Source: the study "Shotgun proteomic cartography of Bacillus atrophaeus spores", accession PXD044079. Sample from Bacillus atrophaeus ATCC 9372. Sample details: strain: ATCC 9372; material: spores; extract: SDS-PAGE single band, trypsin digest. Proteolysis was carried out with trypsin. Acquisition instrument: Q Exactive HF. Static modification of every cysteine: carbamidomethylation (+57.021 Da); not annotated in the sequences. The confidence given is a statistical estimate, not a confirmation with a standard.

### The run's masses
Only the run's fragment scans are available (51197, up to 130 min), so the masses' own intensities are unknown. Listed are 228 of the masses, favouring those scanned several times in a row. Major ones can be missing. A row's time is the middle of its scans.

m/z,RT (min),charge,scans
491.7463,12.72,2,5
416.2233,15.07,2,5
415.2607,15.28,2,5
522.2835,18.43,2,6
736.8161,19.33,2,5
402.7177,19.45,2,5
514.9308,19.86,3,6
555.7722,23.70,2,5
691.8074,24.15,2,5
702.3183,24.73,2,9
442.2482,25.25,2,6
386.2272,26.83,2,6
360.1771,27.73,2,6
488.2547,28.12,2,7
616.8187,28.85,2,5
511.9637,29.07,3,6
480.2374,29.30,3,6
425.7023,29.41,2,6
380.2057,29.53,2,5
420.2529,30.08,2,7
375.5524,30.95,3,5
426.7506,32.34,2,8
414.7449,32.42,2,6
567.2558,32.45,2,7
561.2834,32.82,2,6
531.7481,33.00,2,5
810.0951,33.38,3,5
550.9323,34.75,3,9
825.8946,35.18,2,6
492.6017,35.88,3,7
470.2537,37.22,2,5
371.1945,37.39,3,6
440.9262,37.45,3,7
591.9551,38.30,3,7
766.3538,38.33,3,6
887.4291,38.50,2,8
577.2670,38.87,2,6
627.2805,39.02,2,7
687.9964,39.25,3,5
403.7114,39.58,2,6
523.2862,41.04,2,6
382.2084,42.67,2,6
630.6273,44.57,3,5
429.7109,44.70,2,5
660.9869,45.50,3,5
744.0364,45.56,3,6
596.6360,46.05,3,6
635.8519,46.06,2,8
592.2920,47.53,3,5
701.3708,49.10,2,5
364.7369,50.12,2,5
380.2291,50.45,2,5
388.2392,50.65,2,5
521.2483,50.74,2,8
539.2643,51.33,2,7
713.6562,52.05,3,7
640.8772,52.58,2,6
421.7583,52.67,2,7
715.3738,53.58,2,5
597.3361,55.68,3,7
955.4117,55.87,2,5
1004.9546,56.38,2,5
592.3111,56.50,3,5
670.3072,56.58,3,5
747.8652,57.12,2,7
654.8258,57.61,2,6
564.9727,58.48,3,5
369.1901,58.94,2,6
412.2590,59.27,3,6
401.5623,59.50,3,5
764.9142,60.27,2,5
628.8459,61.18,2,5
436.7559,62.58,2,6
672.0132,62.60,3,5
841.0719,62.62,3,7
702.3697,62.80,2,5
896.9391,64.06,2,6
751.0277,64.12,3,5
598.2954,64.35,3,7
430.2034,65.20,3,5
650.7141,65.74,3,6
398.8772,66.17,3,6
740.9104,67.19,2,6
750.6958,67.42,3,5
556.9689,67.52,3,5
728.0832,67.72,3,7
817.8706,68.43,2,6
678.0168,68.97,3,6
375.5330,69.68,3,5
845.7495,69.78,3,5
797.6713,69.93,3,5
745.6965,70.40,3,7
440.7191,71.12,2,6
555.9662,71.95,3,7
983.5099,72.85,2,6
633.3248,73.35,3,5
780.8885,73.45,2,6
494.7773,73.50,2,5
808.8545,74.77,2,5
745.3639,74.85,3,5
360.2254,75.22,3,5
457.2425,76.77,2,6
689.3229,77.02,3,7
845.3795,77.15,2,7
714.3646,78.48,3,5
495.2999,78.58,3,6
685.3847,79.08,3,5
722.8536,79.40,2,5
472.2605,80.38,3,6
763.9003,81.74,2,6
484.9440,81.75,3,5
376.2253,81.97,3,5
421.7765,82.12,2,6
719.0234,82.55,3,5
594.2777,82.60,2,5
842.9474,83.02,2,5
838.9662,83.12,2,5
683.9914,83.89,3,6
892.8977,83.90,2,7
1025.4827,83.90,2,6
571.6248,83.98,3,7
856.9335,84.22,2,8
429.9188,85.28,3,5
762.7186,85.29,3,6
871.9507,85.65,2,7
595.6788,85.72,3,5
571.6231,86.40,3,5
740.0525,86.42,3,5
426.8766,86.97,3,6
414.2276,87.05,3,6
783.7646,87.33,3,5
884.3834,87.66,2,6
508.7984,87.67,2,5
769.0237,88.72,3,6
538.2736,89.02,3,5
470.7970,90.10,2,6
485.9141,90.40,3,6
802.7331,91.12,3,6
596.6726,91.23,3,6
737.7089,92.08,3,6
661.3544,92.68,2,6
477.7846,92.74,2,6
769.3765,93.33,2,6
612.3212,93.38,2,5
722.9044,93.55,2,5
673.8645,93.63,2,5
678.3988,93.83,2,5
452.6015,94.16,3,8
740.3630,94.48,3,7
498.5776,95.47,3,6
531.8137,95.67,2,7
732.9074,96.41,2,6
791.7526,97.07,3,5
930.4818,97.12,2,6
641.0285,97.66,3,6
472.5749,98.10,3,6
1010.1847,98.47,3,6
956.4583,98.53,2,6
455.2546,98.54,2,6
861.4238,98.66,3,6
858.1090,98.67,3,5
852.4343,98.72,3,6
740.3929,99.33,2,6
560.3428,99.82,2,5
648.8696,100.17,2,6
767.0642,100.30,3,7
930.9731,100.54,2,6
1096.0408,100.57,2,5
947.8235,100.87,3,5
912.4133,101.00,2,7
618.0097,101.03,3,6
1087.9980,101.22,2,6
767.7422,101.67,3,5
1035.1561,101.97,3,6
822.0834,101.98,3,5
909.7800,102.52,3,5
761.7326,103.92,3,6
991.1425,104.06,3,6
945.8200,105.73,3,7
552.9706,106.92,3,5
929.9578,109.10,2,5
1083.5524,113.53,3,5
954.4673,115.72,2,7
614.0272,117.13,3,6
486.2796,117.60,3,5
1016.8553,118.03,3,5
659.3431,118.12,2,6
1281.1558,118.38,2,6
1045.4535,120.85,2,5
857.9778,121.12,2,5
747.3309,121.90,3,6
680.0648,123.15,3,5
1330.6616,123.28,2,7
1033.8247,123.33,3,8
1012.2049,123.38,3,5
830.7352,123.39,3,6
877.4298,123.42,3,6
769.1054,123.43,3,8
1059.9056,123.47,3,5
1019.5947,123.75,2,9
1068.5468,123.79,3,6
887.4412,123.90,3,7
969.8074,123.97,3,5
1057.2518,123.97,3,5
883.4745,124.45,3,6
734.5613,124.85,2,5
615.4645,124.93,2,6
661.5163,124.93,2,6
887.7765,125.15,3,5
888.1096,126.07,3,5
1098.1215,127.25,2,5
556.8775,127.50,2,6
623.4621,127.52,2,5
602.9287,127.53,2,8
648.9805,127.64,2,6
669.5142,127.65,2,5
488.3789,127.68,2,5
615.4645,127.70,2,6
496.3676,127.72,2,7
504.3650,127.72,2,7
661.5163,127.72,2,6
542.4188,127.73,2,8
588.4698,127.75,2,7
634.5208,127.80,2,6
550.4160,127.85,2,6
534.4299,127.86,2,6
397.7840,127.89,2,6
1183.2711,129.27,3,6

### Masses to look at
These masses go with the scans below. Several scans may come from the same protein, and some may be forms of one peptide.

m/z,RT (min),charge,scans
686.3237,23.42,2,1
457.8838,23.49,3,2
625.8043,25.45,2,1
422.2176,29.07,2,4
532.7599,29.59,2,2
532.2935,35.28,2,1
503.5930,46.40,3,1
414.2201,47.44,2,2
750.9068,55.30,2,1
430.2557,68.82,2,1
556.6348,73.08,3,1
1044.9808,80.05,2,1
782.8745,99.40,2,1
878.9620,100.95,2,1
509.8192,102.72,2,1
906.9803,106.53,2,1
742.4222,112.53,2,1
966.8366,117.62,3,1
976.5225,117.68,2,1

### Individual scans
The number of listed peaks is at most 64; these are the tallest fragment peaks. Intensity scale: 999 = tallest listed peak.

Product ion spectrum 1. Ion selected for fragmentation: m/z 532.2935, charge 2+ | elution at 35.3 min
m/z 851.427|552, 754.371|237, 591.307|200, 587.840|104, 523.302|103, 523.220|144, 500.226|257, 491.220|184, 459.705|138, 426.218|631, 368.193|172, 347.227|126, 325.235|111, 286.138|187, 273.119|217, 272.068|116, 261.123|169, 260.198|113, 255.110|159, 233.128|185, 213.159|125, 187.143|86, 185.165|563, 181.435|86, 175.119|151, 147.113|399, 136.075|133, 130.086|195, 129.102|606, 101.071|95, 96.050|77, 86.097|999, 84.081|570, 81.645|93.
Hits:
1) IVPYNTQTK: 0.99
Source protein: Penicillin-binding protein 1 (BATR1942_02680, A0ABN3Z7L4)
Labelled peaks:
m/z 86.097: imm. L/I
m/z 426.218: y(7)^2
m/z 129.102: y(1)-H2O
m/z 84.081: imm. K-NH3
m/z 185.165: a(2)
m/z 851.427: y(7)
m/z 147.113: y(1)
m/z 754.371: y(6)
m/z 591.307: y(5)
m/z 130.086: y(1)-NH3
m/z 233.128: int. PY-CO
m/z 261.123: int. PY
m/z 136.075: imm. Y
m/z 213.159: b(2)
m/z 101.071: imm. Q

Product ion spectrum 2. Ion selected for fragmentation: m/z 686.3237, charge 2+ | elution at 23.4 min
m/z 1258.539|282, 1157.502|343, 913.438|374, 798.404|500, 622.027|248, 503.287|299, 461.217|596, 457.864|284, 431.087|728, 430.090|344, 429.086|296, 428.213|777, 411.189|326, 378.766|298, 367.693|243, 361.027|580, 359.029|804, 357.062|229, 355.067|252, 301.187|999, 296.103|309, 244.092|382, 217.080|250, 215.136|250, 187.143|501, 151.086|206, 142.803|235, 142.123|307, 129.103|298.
Hits:
1) ITDEDGETVAGHK: 0.90
Source protein: Penicillin-binding protein 1 (BATR1942_02680, A0ABN3Z7L4)
Labelled peaks:
m/z 187.143: a(2)
m/z 798.404: y(8)
m/z 913.438: y(9)
m/z 1157.502: y(11)
m/z 1258.539: y(12)
m/z 215.136: b(2)

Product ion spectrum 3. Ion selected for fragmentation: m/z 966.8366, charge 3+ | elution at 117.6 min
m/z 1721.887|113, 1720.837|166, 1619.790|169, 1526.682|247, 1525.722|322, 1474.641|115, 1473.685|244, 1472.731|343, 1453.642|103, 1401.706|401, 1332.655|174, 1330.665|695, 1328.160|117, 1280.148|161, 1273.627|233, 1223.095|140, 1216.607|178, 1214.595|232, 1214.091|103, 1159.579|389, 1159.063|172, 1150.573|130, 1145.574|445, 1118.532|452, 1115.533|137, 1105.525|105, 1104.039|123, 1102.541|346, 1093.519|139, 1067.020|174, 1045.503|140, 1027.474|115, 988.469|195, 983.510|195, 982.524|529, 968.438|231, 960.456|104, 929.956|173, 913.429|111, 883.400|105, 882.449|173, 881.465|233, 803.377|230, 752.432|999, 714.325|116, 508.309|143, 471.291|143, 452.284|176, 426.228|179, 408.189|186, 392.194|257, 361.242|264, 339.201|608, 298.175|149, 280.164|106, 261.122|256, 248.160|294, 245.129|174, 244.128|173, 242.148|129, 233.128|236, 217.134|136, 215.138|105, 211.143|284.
Hits:
1) GVSPLQLAGAFHTFAAGGAYTEPFFITK: 0.99
Source protein: Penicillin-binding protein 1 (BATR1942_02680, A0ABN3Z7L4)
Labelled peaks:
m/z 752.432: y(6)
m/z 1330.665: y(12)
m/z 339.201: int. PLQ
m/z 982.524: y(8)
m/z 1145.574: y(9)
m/z 1401.706: y(13)
m/z 1102.541: y(21)^2
m/z 1472.731: y(14)
m/z 248.160: y(2)
m/z 211.143: int. PL
m/z 361.242: y(3)
m/z 392.194: int. PFF
m/z 1273.627: y(11)
m/z 881.465: y(7)
m/z 1214.595: y(23)-NH3^2
m/z 426.228: int. SPLQ
m/z 1216.607: y(10)
m/z 452.284: int. PLQL
m/z 1067.020: y(20)^2
m/z 245.129: int. PF
m/z 244.128: b(3)
m/z 1159.063: y(22)^2
m/z 1619.790: y(15)
m/z 1720.837: y(16)
m/z 298.175: int. SPL
m/z 508.309: y(4)
m/z 1223.095: y(23)^2
m/z 1093.519: y(21)-H2O^2
m/z 217.134: int. PF-CO
m/z 1150.573: y(22)-NH3^2
m/z 242.148: int. LQ
m/z 1328.160: y(25)^2
m/z 280.164: int. SPL-H2O
m/z 215.138: int. IT
m/z 1214.091: y(23)-H2O^2

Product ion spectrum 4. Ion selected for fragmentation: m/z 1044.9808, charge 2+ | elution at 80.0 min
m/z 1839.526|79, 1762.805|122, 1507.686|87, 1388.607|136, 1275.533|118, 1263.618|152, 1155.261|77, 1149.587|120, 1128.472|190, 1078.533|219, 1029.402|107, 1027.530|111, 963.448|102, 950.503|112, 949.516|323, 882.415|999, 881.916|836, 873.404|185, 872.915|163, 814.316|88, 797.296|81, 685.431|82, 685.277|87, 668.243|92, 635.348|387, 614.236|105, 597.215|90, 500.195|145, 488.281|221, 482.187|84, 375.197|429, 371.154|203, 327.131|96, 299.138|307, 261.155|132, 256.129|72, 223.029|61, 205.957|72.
Hits:
1) YYPGTDENAEGSAVFINNK: 0.99
Source protein: Penicillin-binding protein 1 (BATR1942_02680, A0ABN3Z7L4)
Labelled peaks:
m/z 882.415: y(17)^2 iso1
m/z 881.916: y(17)^2
m/z 375.197: y(3)
m/z 635.348: y(5)
m/z 949.516: y(9)
m/z 299.138: a(2)
m/z 488.281: y(4)
m/z 1078.533: y(10)
m/z 371.154: int. PGTD
m/z 873.404: y(17)-NH3^2
m/z 872.915: y(17)-H2O^2
m/z 1263.618: y(12)
m/z 500.195: int. PGTDE
m/z 261.155: y(2)
m/z 1762.805: y(17)
m/z 1149.587: y(11)
m/z 614.236: int. PGTDEN
m/z 963.448: y(18)^2
m/z 327.131: b(2)
m/z 1507.686: y(14)
m/z 256.129: int. PGT

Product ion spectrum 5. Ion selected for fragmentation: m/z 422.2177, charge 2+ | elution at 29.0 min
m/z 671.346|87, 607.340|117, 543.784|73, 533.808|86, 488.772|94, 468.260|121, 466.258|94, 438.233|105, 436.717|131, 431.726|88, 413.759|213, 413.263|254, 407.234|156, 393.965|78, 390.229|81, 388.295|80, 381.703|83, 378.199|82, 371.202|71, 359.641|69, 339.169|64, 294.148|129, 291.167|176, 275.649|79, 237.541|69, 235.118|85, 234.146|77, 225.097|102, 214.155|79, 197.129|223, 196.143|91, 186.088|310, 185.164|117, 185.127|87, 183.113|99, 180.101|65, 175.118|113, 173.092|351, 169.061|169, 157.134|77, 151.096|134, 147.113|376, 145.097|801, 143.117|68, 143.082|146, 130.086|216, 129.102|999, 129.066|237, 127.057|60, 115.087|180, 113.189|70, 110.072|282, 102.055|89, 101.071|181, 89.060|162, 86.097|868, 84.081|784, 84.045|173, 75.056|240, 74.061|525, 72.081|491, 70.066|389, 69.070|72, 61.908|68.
Hits:
1) TAYTLM[Oxidation]K: 0.80
2) TATYLM[Oxidation]K: 0.15
Another sequence also explains some of the peaks.
Source protein: Penicillin-binding protein 1 (BATR1942_02680, A0ABN3Z7L4), if the peptide is right
Labelled peaks (top candidate):
m/z 129.102: y(1)-H2O
m/z 86.097: imm. L/I
m/z 145.097: a(2)
m/z 84.081: imm. K-NH3
m/z 74.061: a(1)
m/z 147.113: y(1)
m/z 173.092: b(2)
m/z 130.086: y(1)-NH3
m/z 407.234: y(3)
m/z 294.148: y(2)
m/z 607.340: y(5)-CH4SO
m/z 671.346: y(5)
m/z 378.199: int. YTL

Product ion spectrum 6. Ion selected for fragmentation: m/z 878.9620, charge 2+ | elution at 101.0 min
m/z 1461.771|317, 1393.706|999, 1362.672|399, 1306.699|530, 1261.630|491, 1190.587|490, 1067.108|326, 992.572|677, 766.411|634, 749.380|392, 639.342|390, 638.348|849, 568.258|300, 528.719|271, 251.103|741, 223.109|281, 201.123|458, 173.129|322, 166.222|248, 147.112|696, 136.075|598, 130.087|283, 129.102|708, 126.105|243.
Hits:
1) YSISGEQLLQGGYTIK: 0.90
Source protein: Penicillin-binding protein 1 (BATR1942_02680, A0ABN3Z7L4)
Labelled peaks:
m/z 1393.706: y(13)
m/z 638.348: y(6)
m/z 251.103: b(2)
m/z 129.102: y(1)-H2O
m/z 147.112: y(1)
m/z 992.572: y(9)
m/z 766.411: y(7)
m/z 136.075: imm. Y
m/z 1306.699: y(12)
m/z 201.123: int. SI
m/z 749.380: y(7)-NH3
m/z 173.129: int. SI-CO
m/z 130.087: y(1)-NH3
m/z 223.109: a(2)

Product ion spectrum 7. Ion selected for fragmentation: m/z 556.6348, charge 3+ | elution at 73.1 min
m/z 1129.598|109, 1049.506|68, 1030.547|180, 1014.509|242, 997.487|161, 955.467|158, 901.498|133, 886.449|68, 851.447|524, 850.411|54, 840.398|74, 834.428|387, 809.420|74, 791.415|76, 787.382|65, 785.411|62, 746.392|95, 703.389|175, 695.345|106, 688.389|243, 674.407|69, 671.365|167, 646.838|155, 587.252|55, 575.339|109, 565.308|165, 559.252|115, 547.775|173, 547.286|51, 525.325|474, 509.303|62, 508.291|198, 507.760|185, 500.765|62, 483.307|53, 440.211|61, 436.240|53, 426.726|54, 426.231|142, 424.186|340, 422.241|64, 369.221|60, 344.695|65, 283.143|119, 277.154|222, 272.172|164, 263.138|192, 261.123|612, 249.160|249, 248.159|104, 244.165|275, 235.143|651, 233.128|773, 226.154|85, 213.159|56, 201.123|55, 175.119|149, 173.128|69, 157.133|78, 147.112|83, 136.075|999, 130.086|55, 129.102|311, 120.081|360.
Hits:
1) VYLYVEGEKTELPK: 0.99
Source protein: D-lyxose ketol-isomerase (BATR1942_20820, A0ABM5M4M5)
Labelled peaks:
m/z 136.075: imm. Y
m/z 235.143: a(2)
m/z 129.102: y(1)-H2O
m/z 244.165: y(2)
m/z 263.138: b(2)
m/z 1030.547: y(9)
m/z 565.308: y(10)^2
m/z 646.838: y(11)^2
m/z 901.498: y(8)
m/z 1129.598: y(10)
m/z 226.154: y(2)-H2O
m/z 147.112: y(1)
m/z 130.086: y(1)-NH3

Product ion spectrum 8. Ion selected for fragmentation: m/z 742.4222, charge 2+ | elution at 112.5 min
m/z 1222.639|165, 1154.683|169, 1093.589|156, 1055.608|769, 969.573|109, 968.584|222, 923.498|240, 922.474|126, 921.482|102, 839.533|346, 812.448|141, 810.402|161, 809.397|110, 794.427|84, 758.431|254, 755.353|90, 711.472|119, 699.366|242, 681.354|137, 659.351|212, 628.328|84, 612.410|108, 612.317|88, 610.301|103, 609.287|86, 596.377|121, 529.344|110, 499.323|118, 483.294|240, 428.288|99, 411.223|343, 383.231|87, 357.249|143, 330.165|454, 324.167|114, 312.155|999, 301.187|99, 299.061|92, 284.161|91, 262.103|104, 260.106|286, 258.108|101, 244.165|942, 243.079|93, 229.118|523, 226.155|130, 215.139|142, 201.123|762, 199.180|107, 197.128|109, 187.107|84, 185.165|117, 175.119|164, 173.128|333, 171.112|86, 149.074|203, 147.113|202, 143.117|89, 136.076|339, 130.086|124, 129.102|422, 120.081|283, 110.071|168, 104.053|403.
Hits:
1) DLTVSEGAVLAAIPK: 0.99
Source protein: Penicillin-binding protein 1 (BATR1942_02680, A0ABN3Z7L4)
Labelled peaks:
m/z 312.155: b(3)-H2O
m/z 244.165: y(2)
m/z 1055.608: y(11)
m/z 201.123: a(2)
m/z 229.118: b(2)
m/z 330.165: b(3)
m/z 129.102: y(1)-H2O
m/z 839.533: y(9)
m/z 411.223: b(4)-H2O
m/z 968.584: y(10)
m/z 147.113: y(1)
m/z 1154.683: y(12)
m/z 357.249: y(3)
m/z 215.139: int. LT
m/z 226.155: y(2)-H2O
m/z 130.086: y(1)-NH3
m/z 711.472: y(7)
m/z 499.323: y(5)
m/z 197.128: int. LT-H2O
m/z 612.410: y(6)
m/z 258.108: int. EGA
m/z 428.288: y(4)
m/z 755.353: b(8)-H2O
m/z 143.117: int. AV-CO
m/z 171.112: int. AV
m/z 187.107: int. VS

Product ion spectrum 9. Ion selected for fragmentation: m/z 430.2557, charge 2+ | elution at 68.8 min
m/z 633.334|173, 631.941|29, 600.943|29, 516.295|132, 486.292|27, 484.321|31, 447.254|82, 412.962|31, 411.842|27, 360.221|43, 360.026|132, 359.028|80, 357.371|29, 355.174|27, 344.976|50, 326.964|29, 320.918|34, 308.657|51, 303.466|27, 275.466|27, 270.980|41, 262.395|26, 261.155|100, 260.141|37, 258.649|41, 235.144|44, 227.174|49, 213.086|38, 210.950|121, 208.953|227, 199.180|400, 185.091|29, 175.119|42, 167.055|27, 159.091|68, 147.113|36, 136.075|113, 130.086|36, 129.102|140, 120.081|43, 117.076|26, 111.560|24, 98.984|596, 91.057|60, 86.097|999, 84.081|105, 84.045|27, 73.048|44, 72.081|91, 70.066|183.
Hits:
1) LIWSVNK: 0.99
Source protein: CDP-glycerol:polyglycerol phosphate glycero-phosphotransferase (Poly(Glycerol phosphate) polymerase) (BATR1942_15755, A0ABN3ZEA7)
Labelled peaks:
m/z 86.097: imm. L/I
m/z 199.180: a(2)
m/z 633.334: y(5)
m/z 129.102: y(1)-H2O
m/z 84.081: imm. K-NH3
m/z 261.155: y(2)
m/z 72.081: imm. V
m/z 447.254: y(4)
m/z 159.091: imm. W
m/z 308.657: y(5)-NH3^2
m/z 227.174: b(2)
m/z 360.221: y(3)
m/z 130.086: y(1)-NH3
m/z 147.113: y(1)

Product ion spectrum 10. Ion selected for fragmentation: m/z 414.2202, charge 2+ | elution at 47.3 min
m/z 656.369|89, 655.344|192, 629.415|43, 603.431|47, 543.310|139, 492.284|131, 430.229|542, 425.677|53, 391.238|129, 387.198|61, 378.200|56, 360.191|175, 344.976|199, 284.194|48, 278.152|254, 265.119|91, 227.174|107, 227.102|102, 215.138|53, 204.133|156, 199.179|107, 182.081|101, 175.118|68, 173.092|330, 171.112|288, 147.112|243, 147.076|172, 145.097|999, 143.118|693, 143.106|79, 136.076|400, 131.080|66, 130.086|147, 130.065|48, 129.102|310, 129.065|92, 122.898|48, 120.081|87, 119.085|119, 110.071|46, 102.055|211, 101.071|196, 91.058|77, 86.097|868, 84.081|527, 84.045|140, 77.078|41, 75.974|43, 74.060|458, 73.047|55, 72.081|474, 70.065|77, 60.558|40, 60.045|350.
Hits:
1) TAYTLMK: 0.99
Source protein: Penicillin-binding protein 1 (BATR1942_02680, A0ABN3Z7L4)
Labelled peaks:
m/z 145.097: a(2)
m/z 86.097: imm. L/I
m/z 84.081: imm. K-NH3
m/z 74.060: a(1)
m/z 136.076: imm. Y
m/z 173.092: b(2)
m/z 129.102: y(1)-H2O
m/z 278.152: y(2)
m/z 147.112: y(1)
m/z 655.344: y(5)
m/z 360.191: int. YTL-H2O
m/z 130.086: y(1)-NH3
m/z 492.284: y(4)
m/z 391.238: y(3)
m/z 378.200: int. YTL

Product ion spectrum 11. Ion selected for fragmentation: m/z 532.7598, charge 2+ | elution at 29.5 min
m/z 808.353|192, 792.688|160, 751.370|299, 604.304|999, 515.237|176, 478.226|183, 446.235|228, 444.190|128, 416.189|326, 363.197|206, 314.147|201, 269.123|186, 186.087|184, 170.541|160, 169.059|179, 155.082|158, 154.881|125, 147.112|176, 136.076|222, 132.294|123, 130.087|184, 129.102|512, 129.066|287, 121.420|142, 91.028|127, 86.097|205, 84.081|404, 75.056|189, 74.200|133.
Hits:
1) AGANFASSPSR: 0.90
Source protein: Sporulation-specific protease (BATR1942_18825, A0ABM5M3F6)
Labelled peaks:
m/z 604.304: y(6)
m/z 751.370: y(7)
m/z 129.066: b(2)
m/z 446.235: y(4)
m/z 314.147: b(4)
m/z 444.190: b(5)-NH3

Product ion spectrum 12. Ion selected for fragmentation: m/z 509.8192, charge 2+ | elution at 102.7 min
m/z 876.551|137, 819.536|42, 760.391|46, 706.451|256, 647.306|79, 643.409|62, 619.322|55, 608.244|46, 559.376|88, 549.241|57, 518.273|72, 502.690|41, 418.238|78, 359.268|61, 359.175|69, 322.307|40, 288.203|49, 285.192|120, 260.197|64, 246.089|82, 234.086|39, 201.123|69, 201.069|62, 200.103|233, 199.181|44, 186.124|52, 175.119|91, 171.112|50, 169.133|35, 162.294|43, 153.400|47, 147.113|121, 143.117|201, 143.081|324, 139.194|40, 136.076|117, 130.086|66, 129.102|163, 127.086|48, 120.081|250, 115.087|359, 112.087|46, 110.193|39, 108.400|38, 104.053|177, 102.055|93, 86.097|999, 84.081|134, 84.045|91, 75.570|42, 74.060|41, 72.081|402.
Hits:
1) AAGLFTVVLK: 0.99
Source protein: Penicillin-binding protein 1 (BATR1942_02680, A0ABN3Z7L4)
Labelled peaks:
m/z 86.097: imm. L/I
m/z 72.081: imm. V
m/z 115.087: a(2)
m/z 143.081: b(2)
m/z 706.451: y(6)
m/z 120.081: imm. F
m/z 200.103: b(3)
m/z 143.117: int. GL-CO
m/z 129.102: y(1)-H2O
m/z 876.551: y(8)
m/z 84.081: imm. K-NH3
m/z 147.113: y(1)
m/z 559.376: y(5)
m/z 201.123: int. TV
m/z 130.086: y(1)-NH3
m/z 260.197: y(2)
m/z 359.268: y(3)
m/z 171.112: int. GL
m/z 819.536: y(7)
m/z 74.060: imm. T

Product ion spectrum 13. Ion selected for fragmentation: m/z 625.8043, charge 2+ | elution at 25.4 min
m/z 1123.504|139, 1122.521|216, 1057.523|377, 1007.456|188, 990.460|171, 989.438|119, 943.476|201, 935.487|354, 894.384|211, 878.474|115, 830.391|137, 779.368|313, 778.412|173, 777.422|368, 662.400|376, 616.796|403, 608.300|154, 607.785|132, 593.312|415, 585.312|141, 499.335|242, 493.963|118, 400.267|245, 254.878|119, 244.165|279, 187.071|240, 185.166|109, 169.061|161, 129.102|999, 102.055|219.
Hits:
1) EGEGTDYVRPK: 0.99
Source protein: Penicillin-binding protein 1 (BATR1942_02680, A0ABN3Z7L4)
Labelled peaks:
m/z 129.102: y(1)-H2O
m/z 616.796: precursor-H2O^2
m/z 662.400: y(5)
m/z 777.422: y(6)
m/z 935.487: y(8)
m/z 244.165: y(2)
m/z 400.267: y(3)
m/z 499.335: y(4)
m/z 187.071: b(2)
m/z 102.055: a(1)
m/z 1007.456: b(9)
m/z 169.061: b(2)-H2O
m/z 989.438: b(9)-H2O
m/z 878.474: y(7)

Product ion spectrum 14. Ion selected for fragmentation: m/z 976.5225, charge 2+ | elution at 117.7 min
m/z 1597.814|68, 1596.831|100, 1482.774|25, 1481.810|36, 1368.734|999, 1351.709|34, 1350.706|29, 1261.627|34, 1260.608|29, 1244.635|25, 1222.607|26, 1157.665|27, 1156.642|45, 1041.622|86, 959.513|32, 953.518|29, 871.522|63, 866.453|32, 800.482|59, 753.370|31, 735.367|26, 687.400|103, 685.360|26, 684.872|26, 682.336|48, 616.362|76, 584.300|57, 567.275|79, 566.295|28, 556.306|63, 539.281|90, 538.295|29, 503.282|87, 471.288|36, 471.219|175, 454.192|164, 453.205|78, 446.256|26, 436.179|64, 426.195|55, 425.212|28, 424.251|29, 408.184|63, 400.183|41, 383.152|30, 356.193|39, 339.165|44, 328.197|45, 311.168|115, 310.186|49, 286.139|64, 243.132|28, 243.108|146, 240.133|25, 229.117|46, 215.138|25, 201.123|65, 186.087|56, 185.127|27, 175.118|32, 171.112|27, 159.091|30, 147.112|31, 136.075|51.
Hits:
1) ANGIDIPDDGLALALGGLEK: 0.98
Source protein: Penicillin-binding protein 1 (BATR1942_02680, A0ABN3Z7L4)
Labelled peaks:
m/z 1368.734: y(14)
m/z 471.219: b(5)
m/z 454.192: b(5)-NH3
m/z 243.108: b(3)
m/z 687.400: y(7)
m/z 1596.831: y(16)
m/z 503.282: y(5)
m/z 1041.622: y(11)
m/z 567.275: b(6)-NH3
m/z 453.205: b(5)-H2O
m/z 616.362: y(6)
m/z 201.123: int. ID-CO
m/z 286.139: int. GID
m/z 556.306: a(6)
m/z 871.522: y(9)
m/z 800.482: y(8)
m/z 584.300: b(6)
m/z 186.087: b(2)
m/z 229.117: int. ID
m/z 328.197: a(4)
m/z 1156.642: y(12)
m/z 339.165: b(4)-NH3
m/z 400.183: int. NGID
m/z 356.193: b(4)
m/z 1481.810: y(15)
m/z 1351.709: y(14)-NH3
m/z 147.112: y(1)
m/z 1350.706: y(14)-H2O
m/z 566.295: b(6)-H2O
m/z 243.132: int. LE
m/z 185.127: int. LA
m/z 171.112: int. GI
m/z 684.872: y(14)^2
m/z 446.256: y(4)
m/z 215.138: int. LE-CO

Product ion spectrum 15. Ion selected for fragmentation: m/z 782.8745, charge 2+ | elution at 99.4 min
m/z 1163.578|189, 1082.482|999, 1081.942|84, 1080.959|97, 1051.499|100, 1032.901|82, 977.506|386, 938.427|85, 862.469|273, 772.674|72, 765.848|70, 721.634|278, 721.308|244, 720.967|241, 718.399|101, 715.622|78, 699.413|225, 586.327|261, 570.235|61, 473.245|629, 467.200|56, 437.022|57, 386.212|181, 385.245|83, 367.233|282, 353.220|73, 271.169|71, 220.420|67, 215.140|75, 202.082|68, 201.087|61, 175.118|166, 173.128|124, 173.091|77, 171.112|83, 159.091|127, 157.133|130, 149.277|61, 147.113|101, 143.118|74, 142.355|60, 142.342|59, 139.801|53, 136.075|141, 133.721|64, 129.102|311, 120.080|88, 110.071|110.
Hits:
1) EASNWDYLISPNR: 0.99
Source protein: CDP-glycerol:polyglycerol phosphate glycero-phosphotransferase (Poly(Glycerol phosphate) polymerase) (BATR1942_15755, A0ABN3ZEA7)
Labelled peaks:
m/z 473.245: y(4)
m/z 977.506: y(8)
m/z 862.469: y(7)
m/z 586.327: y(5)
m/z 699.413: y(6)
m/z 1163.578: y(9)
m/z 386.212: y(3)
m/z 175.118: y(1)
m/z 136.075: imm. Y
m/z 159.091: imm. W
m/z 173.091: a(2)
m/z 570.235: b(5)-H2O
m/z 201.087: b(2)

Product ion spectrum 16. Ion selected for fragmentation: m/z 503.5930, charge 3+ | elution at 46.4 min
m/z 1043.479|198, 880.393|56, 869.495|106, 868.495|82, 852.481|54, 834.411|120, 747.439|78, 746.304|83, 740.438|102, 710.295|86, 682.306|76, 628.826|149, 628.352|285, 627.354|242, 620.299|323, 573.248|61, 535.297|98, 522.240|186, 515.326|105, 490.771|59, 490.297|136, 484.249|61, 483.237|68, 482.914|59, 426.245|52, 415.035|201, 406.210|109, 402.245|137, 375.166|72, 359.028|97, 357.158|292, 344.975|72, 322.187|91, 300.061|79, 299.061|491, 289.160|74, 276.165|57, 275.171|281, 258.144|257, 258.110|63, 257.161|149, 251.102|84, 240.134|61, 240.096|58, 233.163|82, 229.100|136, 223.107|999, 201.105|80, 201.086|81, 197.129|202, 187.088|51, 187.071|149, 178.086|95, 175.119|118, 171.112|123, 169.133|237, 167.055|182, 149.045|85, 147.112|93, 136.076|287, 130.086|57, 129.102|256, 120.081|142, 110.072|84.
Hits:
1) IGVPVYGIHCHEK: 0.99
Source protein: Sporulation-specific protease (BATR1942_18825, A0ABM5M3F6)
Labelled peaks:
m/z 620.299: y(10)^2
m/z 136.076: imm. Y
m/z 258.144: y(2)-H2O
m/z 129.102: y(1)-H2O
m/z 1043.479: y(8)
m/z 522.240: y(8)^2
m/z 171.112: b(2)
m/z 147.112: y(1)
m/z 710.295: y(5)
m/z 110.072: imm. H
m/z 573.248: y(4)
m/z 130.086: y(1)-NH3
m/z 880.393: y(7)
Likely co-fragmented peptide: SYGEAEQIHTITR, 3+, precursor 502.25. Ions: y(1) 175.119, b(2) 251.102, y(2) 276.165, y(4) 490.297, y(5) 627.354, y(6) 740.438, y(7) 868.495

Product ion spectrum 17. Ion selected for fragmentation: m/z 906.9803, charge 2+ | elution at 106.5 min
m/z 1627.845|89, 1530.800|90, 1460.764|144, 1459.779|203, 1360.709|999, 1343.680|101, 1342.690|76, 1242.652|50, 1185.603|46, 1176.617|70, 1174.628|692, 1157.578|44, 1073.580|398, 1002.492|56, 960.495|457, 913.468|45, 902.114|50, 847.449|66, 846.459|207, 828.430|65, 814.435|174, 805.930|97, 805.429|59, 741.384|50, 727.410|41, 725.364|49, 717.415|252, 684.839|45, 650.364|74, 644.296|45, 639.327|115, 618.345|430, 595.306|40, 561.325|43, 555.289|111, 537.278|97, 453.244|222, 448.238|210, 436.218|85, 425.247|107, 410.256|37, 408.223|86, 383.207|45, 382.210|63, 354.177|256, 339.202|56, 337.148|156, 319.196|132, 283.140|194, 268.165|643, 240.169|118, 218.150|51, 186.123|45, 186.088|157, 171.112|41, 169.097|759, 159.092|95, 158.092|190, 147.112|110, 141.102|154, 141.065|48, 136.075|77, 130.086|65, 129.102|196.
Hits:
1) NAPAVWTLNEVGIETAK: 0.99
Source protein: Penicillin-binding protein 1 (BATR1942_02680, A0ABN3Z7L4)
Labelled peaks:
m/z 1360.709: y(12)
m/z 169.097: int. AP
m/z 1174.628: y(11)
m/z 268.165: int. PAV
m/z 960.495: y(9)
m/z 618.345: y(6)
m/z 1073.580: y(10)
m/z 354.177: b(4)
m/z 717.415: y(7)
m/z 453.244: b(5)
m/z 448.238: y(4)
m/z 846.459: y(8)
m/z 1459.779: y(13)
m/z 129.102: y(1)-H2O
m/z 283.140: b(3)
m/z 158.092: a(2)
m/z 814.435: y(15)^2
m/z 186.088: b(2)
m/z 337.148: b(4)-NH3
m/z 141.102: int. AP-CO
m/z 319.196: y(3)
m/z 639.327: b(6)
m/z 555.289: int. PAVWT
m/z 147.112: y(1)
m/z 425.247: a(5)
m/z 1343.680: y(12)-NH3
m/z 805.930: y(15)-NH3^2
m/z 159.092: imm. W
m/z 1530.800: y(14)
m/z 1627.845: y(15)
m/z 436.218: b(5)-NH3
m/z 1342.690: y(12)-H2O
m/z 130.086: y(1)-NH3
m/z 805.429: y(15)-H2O^2
m/z 339.202: int. APAV
m/z 218.150: y(2)
m/z 561.325: y(5)
m/z 171.112: int. AV

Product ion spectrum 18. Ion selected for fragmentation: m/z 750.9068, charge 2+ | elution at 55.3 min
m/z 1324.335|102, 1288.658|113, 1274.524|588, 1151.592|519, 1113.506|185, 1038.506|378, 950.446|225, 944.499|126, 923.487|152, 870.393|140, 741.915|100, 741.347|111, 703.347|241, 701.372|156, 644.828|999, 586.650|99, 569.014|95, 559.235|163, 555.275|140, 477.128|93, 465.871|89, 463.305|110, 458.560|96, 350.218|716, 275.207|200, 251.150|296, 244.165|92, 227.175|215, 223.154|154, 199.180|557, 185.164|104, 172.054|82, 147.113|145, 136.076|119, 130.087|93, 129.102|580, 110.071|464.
Hits:
1) VLHLDGDEAYLKK: 0.99
Source protein: Sporulation-specific protease (BATR1942_18825, A0ABM5M3F6)
Labelled peaks:
m/z 644.828: y(11)^2
m/z 350.218: b(3)
m/z 129.102: y(1)-H2O
m/z 1151.592: y(10)
m/z 110.071: imm. H
m/z 1038.506: y(9)
m/z 251.150: int. LH
m/z 950.446: b(9)
m/z 275.207: y(2)
m/z 1113.506: b(10)
m/z 701.372: y(12)^2
m/z 223.154: int. LH-CO
m/z 923.487: y(8)
m/z 147.113: y(1)
m/z 136.076: imm. Y
m/z 1288.658: y(11)
m/z 463.305: b(4)
m/z 185.164: a(2)
m/z 130.087: y(1)-NH3

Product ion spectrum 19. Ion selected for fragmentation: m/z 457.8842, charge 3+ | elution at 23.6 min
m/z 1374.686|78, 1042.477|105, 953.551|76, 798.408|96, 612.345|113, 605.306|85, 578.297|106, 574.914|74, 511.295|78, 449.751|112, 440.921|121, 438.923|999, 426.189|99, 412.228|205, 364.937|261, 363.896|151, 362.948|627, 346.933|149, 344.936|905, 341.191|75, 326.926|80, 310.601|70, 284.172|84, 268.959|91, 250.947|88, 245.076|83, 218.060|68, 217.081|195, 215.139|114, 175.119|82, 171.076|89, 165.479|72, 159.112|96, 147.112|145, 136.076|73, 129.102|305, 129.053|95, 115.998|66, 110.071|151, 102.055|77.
Hits:
1) ITDEDGETVAGHK: 0.99
Source protein: Penicillin-binding protein 1 (BATR1942_02680, A0ABN3Z7L4)
Labelled peaks:
m/z 129.102: y(1)-H2O
m/z 412.228: y(4)
m/z 110.071: imm. H
m/z 147.112: y(1)
m/z 215.139: b(2)
m/z 612.345: y(6)
m/z 1042.477: y(10)
m/z 798.408: y(8)
m/z 284.172: y(2)
m/z 511.295: y(5)
m/z 102.055: imm. E
m/z 341.191: y(3)

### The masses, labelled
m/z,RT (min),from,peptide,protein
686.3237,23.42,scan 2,ITDEDGETVAGHK,Penicillin-binding protein 1 (A0ABN3Z7L4)
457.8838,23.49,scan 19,ITDEDGETVAGHK,Penicillin-binding protein 1 (A0ABN3Z7L4)
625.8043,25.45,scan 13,EGEGTDYVRPK,Penicillin-binding protein 1 (A0ABN3Z7L4)
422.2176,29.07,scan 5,TAYTLM[Oxidation]K (uncertain),"Penicillin-binding protein 1 (A0ABN3Z7L4), if the peptide is right"
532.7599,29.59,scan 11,AGANFASSPSR,Sporulation-specific protease (A0ABM5M3F6)
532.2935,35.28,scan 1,IVPYNTQTK,Penicillin-binding protein 1 (A0ABN3Z7L4)
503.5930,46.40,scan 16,IGVPVYGIHCHEK,Sporulation-specific protease (A0ABM5M3F6)
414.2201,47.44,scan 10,TAYTLMK,Penicillin-binding protein 1 (A0ABN3Z7L4)
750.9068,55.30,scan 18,VLHLDGDEAYLKK,Sporulation-specific protease (A0ABM5M3F6)
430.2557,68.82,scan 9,LIWSVNK,CDP-glycerol:polyglycerol phosphate glycero-phosphotransferase (Poly(Glycerol phosphate) polymerase) (A0ABN3ZEA7)
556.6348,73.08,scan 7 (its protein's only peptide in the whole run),VYLYVEGEKTELPK,D-lyxose ketol-isomerase (A0ABM5M4M5) (rests on one peptide)
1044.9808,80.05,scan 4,YYPGTDENAEGSAVFINNK,Penicillin-binding protein 1 (A0ABN3Z7L4)
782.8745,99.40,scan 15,EASNWDYLISPNR,CDP-glycerol:polyglycerol phosphate glycero-phosphotransferase (Poly(Glycerol phosphate) polymerase) (A0ABN3ZEA7)
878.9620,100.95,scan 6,YSISGEQLLQGGYTIK,Penicillin-binding protein 1 (A0ABN3Z7L4)
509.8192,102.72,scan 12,AAGLFTVVLK,Penicillin-binding protein 1 (A0ABN3Z7L4)
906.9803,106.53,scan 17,NAPAVWTLNEVGIETAK,Penicillin-binding protein 1 (A0ABN3Z7L4)
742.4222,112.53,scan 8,DLTVSEGAVLAAIPK,Penicillin-binding protein 1 (A0ABN3Z7L4)
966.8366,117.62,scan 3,GVSPLQLAGAFHTFAAGGAYTEPFFITK,Penicillin-binding protein 1 (A0ABN3Z7L4)
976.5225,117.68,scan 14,ANGIDIPDDGLALALGGLEK,Penicillin-binding protein 1 (A0ABN3Z7L4)

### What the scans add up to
- Scans 1, 2, 3, 4, 6, 8, 10, 12, 13, 14, 17 and 19: 11 peptides of Penicillin-binding protein 1 (BATR1942_02680, A0ABN3Z7L4). These scans cover residues 190-204, 276-291, 301-307, 311-329, 415-431, 436-496, 632-641, 689-697 and 699-709 of its 713 residues. Scan 5 may belong here too.
- Scans 9 and 15: 2 peptides of CDP-glycerol:polyglycerol phosphate glycero-phosphotransferase (Poly(Glycerol phosphate) polymerase) (BATR1942_15755, A0ABN3ZEA7). These scans cover residues 65-71 and 156-168 of its 397 residues.
- Scans 11, 16 and 18: 3 peptides of Sporulation-specific protease (BATR1942_18825, A0ABM5M3F6). These scans cover residues 111-123, 131-143 and 222-232 of its 291 residues.